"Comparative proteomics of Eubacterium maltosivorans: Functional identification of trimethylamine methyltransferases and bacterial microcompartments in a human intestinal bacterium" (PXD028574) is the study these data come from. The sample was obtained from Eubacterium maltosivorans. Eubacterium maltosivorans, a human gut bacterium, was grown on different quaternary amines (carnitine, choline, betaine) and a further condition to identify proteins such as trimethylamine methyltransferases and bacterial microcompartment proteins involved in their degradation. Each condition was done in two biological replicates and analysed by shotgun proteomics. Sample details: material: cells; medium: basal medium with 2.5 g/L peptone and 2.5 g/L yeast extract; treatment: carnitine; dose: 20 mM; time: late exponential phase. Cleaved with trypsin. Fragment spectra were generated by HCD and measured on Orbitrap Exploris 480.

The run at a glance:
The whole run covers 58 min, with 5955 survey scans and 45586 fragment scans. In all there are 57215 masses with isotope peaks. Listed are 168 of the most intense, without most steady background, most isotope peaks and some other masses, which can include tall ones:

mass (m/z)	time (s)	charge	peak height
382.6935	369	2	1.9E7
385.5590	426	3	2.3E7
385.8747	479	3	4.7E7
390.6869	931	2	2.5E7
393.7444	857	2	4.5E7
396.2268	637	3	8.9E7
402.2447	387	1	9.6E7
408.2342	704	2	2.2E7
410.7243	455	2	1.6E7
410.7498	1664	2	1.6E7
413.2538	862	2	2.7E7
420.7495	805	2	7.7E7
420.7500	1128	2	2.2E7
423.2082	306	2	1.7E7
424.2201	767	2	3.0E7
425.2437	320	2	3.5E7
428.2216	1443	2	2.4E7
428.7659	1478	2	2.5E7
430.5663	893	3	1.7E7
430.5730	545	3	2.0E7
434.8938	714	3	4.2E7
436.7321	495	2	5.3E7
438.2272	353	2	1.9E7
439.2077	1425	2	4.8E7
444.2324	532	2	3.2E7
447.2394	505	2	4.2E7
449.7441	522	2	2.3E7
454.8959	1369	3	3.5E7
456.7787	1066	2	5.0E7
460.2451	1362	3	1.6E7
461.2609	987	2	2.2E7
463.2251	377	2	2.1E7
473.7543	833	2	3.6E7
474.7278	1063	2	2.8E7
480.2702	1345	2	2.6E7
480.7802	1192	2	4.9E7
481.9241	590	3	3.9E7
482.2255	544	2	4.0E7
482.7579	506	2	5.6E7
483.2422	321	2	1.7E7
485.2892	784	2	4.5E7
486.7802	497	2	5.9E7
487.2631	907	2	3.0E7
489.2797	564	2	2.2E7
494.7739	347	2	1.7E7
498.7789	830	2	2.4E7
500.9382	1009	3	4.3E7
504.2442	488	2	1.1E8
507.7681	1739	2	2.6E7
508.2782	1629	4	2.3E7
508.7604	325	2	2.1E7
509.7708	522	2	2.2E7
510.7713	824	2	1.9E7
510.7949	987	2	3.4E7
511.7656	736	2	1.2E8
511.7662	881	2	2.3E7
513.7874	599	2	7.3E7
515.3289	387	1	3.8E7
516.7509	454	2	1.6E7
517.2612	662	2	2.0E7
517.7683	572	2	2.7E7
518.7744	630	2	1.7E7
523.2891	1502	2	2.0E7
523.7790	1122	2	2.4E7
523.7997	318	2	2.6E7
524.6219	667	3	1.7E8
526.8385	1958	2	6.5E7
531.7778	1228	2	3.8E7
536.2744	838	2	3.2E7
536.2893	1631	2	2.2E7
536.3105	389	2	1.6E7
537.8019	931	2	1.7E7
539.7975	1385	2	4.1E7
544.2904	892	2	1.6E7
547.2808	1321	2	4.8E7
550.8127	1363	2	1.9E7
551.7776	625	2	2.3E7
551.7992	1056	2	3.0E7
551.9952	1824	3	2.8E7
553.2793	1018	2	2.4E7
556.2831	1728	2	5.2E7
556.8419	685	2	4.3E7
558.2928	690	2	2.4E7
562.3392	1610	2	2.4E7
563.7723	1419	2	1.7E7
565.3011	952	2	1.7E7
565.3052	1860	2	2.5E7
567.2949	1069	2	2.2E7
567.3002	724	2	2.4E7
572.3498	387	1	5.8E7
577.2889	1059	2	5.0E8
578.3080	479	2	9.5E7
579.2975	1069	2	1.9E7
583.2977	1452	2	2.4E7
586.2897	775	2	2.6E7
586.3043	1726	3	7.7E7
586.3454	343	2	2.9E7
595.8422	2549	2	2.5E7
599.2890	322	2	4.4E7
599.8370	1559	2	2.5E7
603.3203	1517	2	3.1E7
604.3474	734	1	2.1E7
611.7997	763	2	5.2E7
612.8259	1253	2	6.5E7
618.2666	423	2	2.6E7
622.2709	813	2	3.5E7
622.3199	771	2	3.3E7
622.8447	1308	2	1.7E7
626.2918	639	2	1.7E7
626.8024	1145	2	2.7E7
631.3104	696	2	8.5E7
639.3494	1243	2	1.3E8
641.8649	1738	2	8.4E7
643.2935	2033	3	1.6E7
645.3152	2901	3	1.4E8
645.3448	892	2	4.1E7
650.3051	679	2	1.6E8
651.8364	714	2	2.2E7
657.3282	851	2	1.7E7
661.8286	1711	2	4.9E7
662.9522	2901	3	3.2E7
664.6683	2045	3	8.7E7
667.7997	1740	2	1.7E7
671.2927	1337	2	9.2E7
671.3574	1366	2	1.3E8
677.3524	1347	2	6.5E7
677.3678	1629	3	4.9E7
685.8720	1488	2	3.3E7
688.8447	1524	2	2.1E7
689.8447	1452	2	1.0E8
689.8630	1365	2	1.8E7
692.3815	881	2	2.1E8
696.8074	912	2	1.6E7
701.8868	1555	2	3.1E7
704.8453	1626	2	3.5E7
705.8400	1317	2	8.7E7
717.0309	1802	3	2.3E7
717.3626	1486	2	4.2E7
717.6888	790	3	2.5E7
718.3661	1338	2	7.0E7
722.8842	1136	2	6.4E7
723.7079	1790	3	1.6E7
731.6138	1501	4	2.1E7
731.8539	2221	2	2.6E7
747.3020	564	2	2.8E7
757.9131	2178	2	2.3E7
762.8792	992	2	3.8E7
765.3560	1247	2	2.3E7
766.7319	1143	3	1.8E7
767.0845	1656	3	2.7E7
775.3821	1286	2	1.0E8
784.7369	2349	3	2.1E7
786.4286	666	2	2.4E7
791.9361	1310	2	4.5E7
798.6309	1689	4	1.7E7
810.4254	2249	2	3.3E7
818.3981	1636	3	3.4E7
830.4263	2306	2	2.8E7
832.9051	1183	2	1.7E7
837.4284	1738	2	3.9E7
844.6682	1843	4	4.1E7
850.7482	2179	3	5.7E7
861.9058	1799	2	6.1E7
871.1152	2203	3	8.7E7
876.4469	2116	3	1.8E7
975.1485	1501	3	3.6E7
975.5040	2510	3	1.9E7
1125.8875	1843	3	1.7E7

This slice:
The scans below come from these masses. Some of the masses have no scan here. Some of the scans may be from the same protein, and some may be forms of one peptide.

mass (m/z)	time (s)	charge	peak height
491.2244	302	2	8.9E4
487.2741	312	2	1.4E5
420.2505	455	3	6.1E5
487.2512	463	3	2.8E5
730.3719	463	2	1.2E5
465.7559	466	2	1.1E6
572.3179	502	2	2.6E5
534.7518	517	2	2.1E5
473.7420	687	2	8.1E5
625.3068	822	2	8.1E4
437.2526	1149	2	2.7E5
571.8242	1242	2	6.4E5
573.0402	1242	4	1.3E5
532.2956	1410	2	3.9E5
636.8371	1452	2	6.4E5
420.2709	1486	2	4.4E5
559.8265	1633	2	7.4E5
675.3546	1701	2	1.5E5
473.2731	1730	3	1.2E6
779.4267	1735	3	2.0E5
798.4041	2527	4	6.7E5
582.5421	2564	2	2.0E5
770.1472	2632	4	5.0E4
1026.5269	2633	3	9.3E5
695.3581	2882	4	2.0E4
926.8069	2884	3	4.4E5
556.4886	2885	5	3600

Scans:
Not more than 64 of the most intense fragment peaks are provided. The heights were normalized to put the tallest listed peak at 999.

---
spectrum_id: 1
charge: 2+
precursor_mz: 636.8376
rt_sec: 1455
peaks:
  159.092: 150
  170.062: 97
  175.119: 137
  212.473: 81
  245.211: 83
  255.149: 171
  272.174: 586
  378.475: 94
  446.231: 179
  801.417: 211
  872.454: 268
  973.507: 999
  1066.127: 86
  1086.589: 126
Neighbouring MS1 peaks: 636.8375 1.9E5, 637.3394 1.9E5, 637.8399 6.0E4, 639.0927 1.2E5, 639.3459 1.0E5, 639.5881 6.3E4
Fragment matches: 175.119 y1 +R; 446.231 y4 +EAA; 801.417 y7 +NQI; 872.454 y8 +A; 973.507 y9 +T; 1086.589 y10 +I; 272.174 a2; 159.092 imm(W)
Proposed peptide: WITANQIEAAR (confidence 99%)
Protein: Large ribosomal subunit protein uL16 (rplP, A0A4P9CAJ2)

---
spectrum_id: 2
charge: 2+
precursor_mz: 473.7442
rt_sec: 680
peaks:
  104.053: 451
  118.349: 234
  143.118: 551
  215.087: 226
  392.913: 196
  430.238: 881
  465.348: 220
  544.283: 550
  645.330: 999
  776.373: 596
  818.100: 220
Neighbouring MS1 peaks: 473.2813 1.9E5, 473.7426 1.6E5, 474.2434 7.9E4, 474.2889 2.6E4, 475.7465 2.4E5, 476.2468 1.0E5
Fragment matches: 430.238 y4; 544.283 y5 +N; 645.330 y6 +T; 776.373 y7 +M; 143.118 a2; 104.053 imm(M)
Proposed peptide: GLMTNPTGR (confidence 99%)
Protein: DNA-directed RNA polymerase subunit beta' (rpoC, A0A4P9C8M9)

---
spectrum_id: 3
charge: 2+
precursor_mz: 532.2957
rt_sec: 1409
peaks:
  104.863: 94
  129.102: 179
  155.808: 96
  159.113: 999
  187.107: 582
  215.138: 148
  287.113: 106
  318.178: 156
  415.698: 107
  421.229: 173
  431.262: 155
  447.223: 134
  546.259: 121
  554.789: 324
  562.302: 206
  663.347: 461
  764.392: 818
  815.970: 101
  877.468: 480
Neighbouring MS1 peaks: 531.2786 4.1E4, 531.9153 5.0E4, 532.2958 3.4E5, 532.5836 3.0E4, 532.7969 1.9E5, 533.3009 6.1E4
Fragment matches: 318.178 y3 +NGK; 431.262 y4 +I; 562.302 y5 +M; 663.347 y6 +T; 764.392 y7 +T; 877.468 y8 +I; 187.107 b2 +SV; 129.102 y1-18; 159.113 a2; 215.138 int(IT); 447.223 int(ITTM)
Proposed peptide: SVITTMINGK (confidence 99%)
Protein: Putative aminohydrolase SsnA (CPZ25_004575, A0A2A5TAC3)

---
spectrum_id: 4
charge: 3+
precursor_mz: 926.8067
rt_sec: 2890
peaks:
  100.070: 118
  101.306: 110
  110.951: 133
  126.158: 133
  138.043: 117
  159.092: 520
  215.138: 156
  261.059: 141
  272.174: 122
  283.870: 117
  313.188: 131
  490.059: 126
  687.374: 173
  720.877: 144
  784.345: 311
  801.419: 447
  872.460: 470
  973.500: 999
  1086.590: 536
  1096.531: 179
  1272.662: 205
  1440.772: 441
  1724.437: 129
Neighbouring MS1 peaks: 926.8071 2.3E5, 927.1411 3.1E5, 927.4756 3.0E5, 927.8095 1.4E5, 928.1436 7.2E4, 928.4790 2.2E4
Compared with scan 1, the neutral mass is about 1505.74 Da heavier. Shared peaks include that scan's y7, y8, y9 and y10.
Fragment matches: 687.374 y6; 801.419 y7 +N; 872.460 y8 +A; 973.500 y9 +T; 1086.590 y10 +I; 1272.662 y11 +W; 1440.772 y13 +PA; 720.877 y13^2; 215.138 b2 +IT; 784.345 b7; 1096.531 b10 +IQA; 313.188 int(AIQ); 159.092 imm(W)
Proposed peptide: ITYGDYAIQALEPAWITANQIEAAR (confidence 90%)
Protein: Large ribosomal subunit protein uL16 (rplP, A0A4P9CAJ2)

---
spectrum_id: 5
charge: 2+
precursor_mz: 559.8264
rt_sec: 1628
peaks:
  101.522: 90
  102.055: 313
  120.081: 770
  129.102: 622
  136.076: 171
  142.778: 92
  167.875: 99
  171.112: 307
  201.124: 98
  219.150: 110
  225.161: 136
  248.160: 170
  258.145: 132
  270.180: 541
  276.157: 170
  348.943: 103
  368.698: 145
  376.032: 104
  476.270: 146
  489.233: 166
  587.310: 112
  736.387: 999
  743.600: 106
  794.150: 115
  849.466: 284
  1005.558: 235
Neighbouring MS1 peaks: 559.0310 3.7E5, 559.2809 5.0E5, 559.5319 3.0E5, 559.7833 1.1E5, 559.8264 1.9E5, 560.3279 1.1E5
Fragment matches: 248.160 y2 +TK; 736.387 y6; 368.698 y6^2; 849.466 y7 +L; 1005.558 y9 +GV; 171.112 b2 +IG; 270.180 b3 +V; 129.102 y1-18; 489.233 int(PLYD); 136.076 imm(Y)
Proposed peptide: IGVLPLYDTK (confidence 99%)
Protein: Gamma-glutamyl-gamma-aminobutyrate hydrolase family protein (CPZ25_006850, A0A4P9C6U4)

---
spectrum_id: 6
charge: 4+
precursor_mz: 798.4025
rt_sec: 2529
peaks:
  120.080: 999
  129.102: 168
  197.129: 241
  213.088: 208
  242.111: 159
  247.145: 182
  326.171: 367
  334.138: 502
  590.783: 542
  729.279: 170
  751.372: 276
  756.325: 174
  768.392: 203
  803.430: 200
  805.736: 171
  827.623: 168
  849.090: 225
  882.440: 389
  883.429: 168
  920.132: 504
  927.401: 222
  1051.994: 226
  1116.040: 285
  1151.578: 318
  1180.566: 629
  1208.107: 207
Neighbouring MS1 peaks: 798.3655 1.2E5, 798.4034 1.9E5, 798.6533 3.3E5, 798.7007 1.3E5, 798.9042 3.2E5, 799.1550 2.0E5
Fragment matches: 803.430 y6; 751.372 y12^2; 1116.040 y18^2; 1151.578 y19^2 +A; 1208.107 y20^2 +I; 805.736 y20^3; 882.440 y22^3 +TE; 920.132 y23^3 +L; 334.138 b3 +ADF; 247.145 int(FV); 120.080 imm(F)
Proposed peptide: ADFVLTEIAETEKLEPTEEELEEEIKR (confidence 90%)
Protein: Trigger factor (tig, A0A4P9CCH0)

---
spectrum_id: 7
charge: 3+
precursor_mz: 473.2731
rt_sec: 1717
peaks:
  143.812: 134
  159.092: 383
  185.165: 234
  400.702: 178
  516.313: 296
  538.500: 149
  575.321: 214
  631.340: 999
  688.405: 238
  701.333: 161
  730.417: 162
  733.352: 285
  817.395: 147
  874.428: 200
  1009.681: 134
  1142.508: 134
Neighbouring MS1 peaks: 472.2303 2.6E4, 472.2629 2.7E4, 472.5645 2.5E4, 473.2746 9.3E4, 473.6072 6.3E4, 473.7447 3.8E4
Fragment matches: 516.313 y5; 631.340 y6 +D; 730.417 y7 +V; 575.321 b5; 688.405 b6 +L
Proposed peptide: KAIDFLVDAAQVK (confidence 90%)
Protein: Trigger factor (tig, A0A4P9CCH0)

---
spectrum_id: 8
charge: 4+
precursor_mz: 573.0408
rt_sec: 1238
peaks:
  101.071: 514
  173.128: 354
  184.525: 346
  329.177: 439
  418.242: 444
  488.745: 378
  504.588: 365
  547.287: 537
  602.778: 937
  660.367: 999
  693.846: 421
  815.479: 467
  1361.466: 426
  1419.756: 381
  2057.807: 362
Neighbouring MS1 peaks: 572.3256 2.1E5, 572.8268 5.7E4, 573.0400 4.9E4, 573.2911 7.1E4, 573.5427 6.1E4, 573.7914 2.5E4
Fragment matches: 418.242 y4; 547.287 y5 +E; 660.367 y6 +L; 602.778 b11^2; 693.846 b13-18^2; 101.071 imm(Q)
Proposed peptide: VNSMHHQGIAELSPQLEATAR (confidence 60%)
Protein: Gamma-glutamyl-gamma-aminobutyrate hydrolase family protein (CPZ25_006850, A0A4P9C6U4), if the peptide is right

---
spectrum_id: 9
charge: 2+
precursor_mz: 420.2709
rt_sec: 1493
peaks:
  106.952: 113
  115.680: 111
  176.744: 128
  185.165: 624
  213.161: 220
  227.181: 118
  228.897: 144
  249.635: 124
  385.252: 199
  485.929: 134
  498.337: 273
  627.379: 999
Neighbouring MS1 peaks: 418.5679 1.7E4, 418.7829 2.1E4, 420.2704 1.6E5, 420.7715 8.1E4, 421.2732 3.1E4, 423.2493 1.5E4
Fragment matches: 385.252 y3 +PIR; 498.337 y4 +L; 627.379 y5 +E; 213.161 b2 +VI; 185.165 a2
Proposed peptide: VIELPIR (confidence 70%)
Protein: DNA-directed RNA polymerase subunit beta' (rpoC, A0A4P9C8M9), if the peptide is right

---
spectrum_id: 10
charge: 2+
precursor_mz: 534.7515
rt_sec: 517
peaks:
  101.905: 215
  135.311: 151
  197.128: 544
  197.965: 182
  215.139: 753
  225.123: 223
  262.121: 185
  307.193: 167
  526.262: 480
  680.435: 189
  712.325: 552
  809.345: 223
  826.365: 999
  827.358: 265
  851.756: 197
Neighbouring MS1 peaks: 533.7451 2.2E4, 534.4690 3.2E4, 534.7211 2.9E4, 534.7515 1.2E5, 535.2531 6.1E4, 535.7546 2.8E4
Fragment matches: 526.262 y4; 712.325 y6 +GE; 826.365 y7 +N; 809.345 y7-17; 225.123 b2-18; 215.139 a2
Proposed peptide: EINGESYTR (confidence 90%)
Protein: DNA-directed RNA polymerase subunit beta' (rpoC, A0A4P9C8M9)

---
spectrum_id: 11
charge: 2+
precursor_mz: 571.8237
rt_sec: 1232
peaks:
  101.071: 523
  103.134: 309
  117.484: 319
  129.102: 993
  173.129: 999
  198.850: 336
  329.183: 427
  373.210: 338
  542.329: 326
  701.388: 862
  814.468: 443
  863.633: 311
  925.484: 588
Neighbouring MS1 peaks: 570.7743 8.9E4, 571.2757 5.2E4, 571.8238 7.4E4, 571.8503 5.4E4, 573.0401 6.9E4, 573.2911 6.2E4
Fragment matches: 373.210 y3 +PEK; 701.388 y7; 814.468 y8 +I; 329.183 b3 +SLQ; 129.102 y1-18; 925.484 y9-17; 173.129 a2; 101.071 imm(Q)
Proposed peptide: SLQIGLASPEK (confidence 90%)
Protein: DNA-directed RNA polymerase subunit beta' (rpoC, A0A4P9C8M9)

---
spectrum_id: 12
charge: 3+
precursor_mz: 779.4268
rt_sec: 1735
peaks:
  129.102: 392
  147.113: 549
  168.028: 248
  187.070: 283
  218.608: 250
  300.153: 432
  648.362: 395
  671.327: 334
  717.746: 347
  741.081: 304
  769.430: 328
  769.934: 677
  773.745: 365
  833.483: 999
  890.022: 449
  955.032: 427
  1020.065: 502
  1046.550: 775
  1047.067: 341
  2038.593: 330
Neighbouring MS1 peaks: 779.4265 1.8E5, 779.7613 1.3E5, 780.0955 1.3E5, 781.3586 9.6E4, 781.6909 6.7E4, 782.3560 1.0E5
Fragment matches: 147.113 y1 +K; 648.362 y11^2; 769.430 y13^2 +IE; 833.483 y14^2 +K; 890.022 y15^2 +L; 741.081 y19^3; 187.070 b2 +DA; 300.153 b3 +L; 671.327 b6 +EEL; 129.102 y1-18; 773.745 p-17^3
Proposed peptide: DALEELKIEPVTRPELQEVK (confidence 90%)
Protein: Trigger factor (tig, A0A4P9CCH0)

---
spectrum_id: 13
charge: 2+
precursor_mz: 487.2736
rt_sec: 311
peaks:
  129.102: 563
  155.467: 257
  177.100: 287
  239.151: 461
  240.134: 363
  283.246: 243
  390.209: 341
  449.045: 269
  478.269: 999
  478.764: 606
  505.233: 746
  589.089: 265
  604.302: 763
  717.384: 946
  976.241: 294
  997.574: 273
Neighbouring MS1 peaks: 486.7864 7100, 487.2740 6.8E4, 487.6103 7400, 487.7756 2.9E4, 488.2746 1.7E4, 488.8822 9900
Fragment matches: 390.209 y4; 505.233 y5 +D; 604.302 y6 +V; 717.384 y7 +L; 239.151 b2-18; 240.134 b2-17; 478.269 p-18^2; 478.764 p-17^2
Proposed peptide: QKLVDTGGR (confidence 99%)
Protein: Large ribosomal subunit protein bL31 (rpmE, A0A4P9CF31)

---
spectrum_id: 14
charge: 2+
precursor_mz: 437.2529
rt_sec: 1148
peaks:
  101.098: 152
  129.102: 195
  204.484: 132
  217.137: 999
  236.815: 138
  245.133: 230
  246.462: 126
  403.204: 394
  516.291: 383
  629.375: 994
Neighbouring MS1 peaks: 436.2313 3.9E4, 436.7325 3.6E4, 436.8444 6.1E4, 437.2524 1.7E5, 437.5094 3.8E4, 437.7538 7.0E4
Fragment matches: 403.204 y4; 516.291 y5 +I; 629.375 y6 +L; 245.133 b2 +MI; 217.137 a2
Proposed peptide: MILIGNGR (confidence 90%)
Protein: Putative aminohydrolase SsnA (CPZ25_004575, A0A2A5TAC3)

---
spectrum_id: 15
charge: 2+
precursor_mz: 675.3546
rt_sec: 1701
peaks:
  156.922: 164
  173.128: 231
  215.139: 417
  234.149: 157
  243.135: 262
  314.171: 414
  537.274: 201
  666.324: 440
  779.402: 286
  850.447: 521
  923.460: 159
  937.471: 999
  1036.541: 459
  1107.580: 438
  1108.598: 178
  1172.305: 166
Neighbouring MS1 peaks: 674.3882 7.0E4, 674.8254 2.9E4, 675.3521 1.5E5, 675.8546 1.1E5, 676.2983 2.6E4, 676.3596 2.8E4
Fragment matches: 537.274 y4; 666.324 y5 +E; 779.402 y6 +I; 850.447 y7 +A; 937.471 y8 +S; 1036.541 y9 +V; 1107.580 y10 +A; 243.135 b2 +EL; 314.171 b3 +A; 215.139 a2
Proposed peptide: ELAVSAIETFNR (confidence 99%)
Protein: Transaldolase (CPZ25_011185, A0A4P9C8K8)

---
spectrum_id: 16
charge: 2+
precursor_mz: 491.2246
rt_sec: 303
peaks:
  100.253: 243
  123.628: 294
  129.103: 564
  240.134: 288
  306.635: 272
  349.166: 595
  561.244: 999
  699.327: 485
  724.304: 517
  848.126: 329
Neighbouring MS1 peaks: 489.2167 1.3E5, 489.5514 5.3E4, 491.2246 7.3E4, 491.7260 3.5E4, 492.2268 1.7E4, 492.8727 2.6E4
Fragment matches: 349.166 y2 +C(pam)R; 561.244 y4 +PD; 724.304 y5 +Y; 240.134 b2-18
Proposed peptide: EKYPDC(pam)R (confidence 75%)
Protein: Transaldolase (CPZ25_011185, A0A4P9C8K8), if the peptide is right

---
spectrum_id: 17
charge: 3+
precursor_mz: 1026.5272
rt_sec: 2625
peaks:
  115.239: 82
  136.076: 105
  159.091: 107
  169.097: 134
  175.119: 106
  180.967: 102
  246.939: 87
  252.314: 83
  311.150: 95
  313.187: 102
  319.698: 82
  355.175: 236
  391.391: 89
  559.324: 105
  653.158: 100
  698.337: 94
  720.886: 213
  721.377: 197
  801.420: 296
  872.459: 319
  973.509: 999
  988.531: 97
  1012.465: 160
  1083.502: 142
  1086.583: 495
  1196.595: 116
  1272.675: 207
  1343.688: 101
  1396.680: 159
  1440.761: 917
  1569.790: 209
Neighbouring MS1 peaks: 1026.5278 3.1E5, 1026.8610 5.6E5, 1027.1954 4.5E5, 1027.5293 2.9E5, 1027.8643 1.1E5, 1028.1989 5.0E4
Compared with scan 4, this peptide measures about 299.16 Da heavier. Shared peaks include scan 4's y7, y8, y9, y10, y11, y13 and y13^2. Shifted by that mass: that scan's b7 to 1083.502 (b10 here).
Fragment matches: 175.119 y1 +R; 559.324 y5; 801.420 y7 +NQ; 872.459 y8 +A; 973.509 y9 +T; 1086.583 y10 +I; 1272.675 y11 +W; 1343.688 y12 +A; 1440.761 y13 +P; 720.886 y13^2; 1569.790 y14 +E; 1012.465 b9; 1083.502 b10 +A; 1196.595 b11 +I; 698.337 b13^2 +QA; 169.097 int(PA); 313.187 int(AIQ); 355.175 int(PAW); 136.076 imm(Y); 159.091 imm(W)
Proposed peptide: GNKITYGDYAIQALEPAWITANQIEAAR (confidence 99%)
Protein: Large ribosomal subunit protein uL16 (rplP, A0A4P9CAJ2)

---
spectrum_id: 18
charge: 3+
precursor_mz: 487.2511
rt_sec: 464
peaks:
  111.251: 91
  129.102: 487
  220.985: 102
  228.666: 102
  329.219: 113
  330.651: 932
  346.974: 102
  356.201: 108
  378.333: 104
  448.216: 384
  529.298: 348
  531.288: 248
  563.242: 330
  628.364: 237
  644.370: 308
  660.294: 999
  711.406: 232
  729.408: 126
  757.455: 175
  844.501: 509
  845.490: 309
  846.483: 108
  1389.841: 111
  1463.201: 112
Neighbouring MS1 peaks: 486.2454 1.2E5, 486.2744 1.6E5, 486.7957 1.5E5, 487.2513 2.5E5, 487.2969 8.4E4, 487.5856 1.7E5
Fragment matches: 448.216 y4; 563.242 y5 +D; 660.294 y6 +P; 330.651 y6^2; 529.298 b5; 628.364 b6 +V; 729.408 b7 +T; 711.406 b7-18
Proposed peptide: KTEAVVTAPDGESR (confidence 90%)
Protein: DNA-directed RNA polymerase subunit beta' (rpoC, A0A4P9C8M9)

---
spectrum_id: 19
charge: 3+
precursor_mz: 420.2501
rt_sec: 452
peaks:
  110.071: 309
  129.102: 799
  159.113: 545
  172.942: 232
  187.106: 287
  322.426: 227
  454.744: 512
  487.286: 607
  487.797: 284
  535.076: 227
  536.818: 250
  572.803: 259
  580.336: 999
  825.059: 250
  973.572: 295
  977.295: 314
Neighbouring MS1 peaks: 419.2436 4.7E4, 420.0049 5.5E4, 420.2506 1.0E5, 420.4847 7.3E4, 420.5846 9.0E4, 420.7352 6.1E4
Fragment matches: 973.572 y8; 487.286 y8^2; 536.818 y9^2 +V; 580.336 y10^2 +S; 187.106 b2 +VS; 129.102 y1-18; 159.113 a2
Proposed peptide: VSVAEKLKEQK (confidence 90%)
Protein: Trigger factor (tig, A0A4P9CCH0)

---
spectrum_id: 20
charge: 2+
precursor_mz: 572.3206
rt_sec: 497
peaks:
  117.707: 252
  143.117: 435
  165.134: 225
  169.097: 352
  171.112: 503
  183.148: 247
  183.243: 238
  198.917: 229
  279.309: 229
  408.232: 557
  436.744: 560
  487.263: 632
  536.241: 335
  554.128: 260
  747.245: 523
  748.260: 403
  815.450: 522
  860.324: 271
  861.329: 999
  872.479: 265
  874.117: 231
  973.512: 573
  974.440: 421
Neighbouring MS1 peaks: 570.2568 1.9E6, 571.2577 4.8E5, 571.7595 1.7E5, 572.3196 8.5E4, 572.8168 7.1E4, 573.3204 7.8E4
Fragment matches: 815.450 y7; 408.232 y7^2; 872.479 y8 +G; 436.744 y8^2; 973.512 y9 +T; 487.263 y9^2; 171.112 b2 +AV; 143.117 a2
Proposed peptide: AVTGPGNRPFK (confidence 85%)
Protein: DNA-directed RNA polymerase subunit beta' (rpoC, A0A4P9C8M9)

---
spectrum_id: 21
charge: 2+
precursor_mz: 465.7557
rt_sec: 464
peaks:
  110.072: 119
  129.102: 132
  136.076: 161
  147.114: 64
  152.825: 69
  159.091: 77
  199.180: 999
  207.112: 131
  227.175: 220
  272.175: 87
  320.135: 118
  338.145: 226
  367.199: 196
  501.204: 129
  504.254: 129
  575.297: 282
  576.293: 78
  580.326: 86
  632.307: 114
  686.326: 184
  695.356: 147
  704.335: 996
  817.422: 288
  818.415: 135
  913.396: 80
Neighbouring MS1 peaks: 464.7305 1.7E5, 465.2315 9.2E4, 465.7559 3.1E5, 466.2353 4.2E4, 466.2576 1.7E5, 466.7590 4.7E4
Fragment matches: 147.114 y1 +K; 367.199 y3 +YG; 504.254 y4 +H; 575.297 y5 +A; 704.335 y6 +E; 817.422 y7 +I; 227.175 b2 +LI; 129.102 y1-18; 686.326 y6-18; 199.180 a2; 320.135 int(EAH-18); 338.145 int(EAH); 110.072 imm(H); 136.076 imm(Y)
Proposed peptide: LIEAHYGK (confidence 99%)
Protein: Trigger factor (tig, A0A4P9CCH0)

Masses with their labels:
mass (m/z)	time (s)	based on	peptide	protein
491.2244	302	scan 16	EKYPDC(pam)R (uncertain)	Transaldolase (A0A4P9C8K8), if the peptide is right
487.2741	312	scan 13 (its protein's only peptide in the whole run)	QKLVDTGGR	rpmE (rests on one peptide)
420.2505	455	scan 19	VSVAEKLKEQK	tig
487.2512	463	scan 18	KTEAVVTAPDGESR	rpoC
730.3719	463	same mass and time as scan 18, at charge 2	KTEAVVTAPDGESR	rpoC
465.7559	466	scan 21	LIEAHYGK	tig
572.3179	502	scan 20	AVTGPGNRPFK	rpoC
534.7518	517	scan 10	EINGESYTR	rpoC
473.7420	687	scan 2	GLMTNPTGR	rpoC
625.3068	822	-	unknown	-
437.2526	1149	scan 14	MILIGNGR	Putative aminohydrolase SsnA (A0A2A5TAC3)
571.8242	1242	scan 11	SLQIGLASPEK	rpoC
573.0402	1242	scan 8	VNSMHHQGIAELSPQLEATAR (uncertain)	Gamma-glutamyl-gamma-aminobutyrate hydrolase family protein (A0A4P9C6U4), if the peptide is right
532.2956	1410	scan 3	SVITTMINGK	Putative aminohydrolase SsnA (A0A2A5TAC3)
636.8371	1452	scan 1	WITANQIEAAR	rplP
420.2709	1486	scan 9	VIELPIR (uncertain)	rpoC, if the peptide is right
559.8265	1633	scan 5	IGVLPLYDTK	Gamma-glutamyl-gamma-aminobutyrate hydrolase family protein (A0A4P9C6U4)
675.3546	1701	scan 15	ELAVSAIETFNR	Transaldolase (A0A4P9C8K8)
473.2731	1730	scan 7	KAIDFLVDAAQVK	tig
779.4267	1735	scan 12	DALEELKIEPVTRPELQEVK	tig
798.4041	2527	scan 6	ADFVLTEIAETEKLEPTEEELEEEIKR	tig
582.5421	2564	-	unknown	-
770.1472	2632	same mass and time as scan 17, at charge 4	GNKITYGDYAIQALEPAWITANQIEAAR	rplP
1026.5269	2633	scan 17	GNKITYGDYAIQALEPAWITANQIEAAR	rplP
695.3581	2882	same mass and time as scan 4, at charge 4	ITYGDYAIQALEPAWITANQIEAAR	rplP
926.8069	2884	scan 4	ITYGDYAIQALEPAWITANQIEAAR	rplP
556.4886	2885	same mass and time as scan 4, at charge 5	ITYGDYAIQALEPAWITANQIEAAR	rplP

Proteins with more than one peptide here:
- Scans 1, 4 and 17: 3 peptides of Large ribosomal subunit protein uL16 (rplP, A0A4P9CAJ2). These scans cover residues 24-51 of its 142 residues.
- Scans 2, 10, 11, 18 and 20: 5 peptides of DNA-directed RNA polymerase subunit beta' (rpoC, A0A4P9C8M9). These scans cover residues 10-20, 305-315, 545-553, 726-734 and 963-976 of its 1250 residues. Scan 9 may belong here too.
- Scans 3 and 14: 2 peptides of Putative aminohydrolase SsnA (CPZ25_004575, A0A2A5TAC3). These scans cover residues 1-8 and 401-410 of its 444 residues.
- Scans 6, 7, 12, 19 and 21: 5 peptides of Trigger factor (tig, A0A4P9CCH0). These scans cover residues 53-60, 78-97, 269-279, 358-384 and 416-428 of its 428 residues.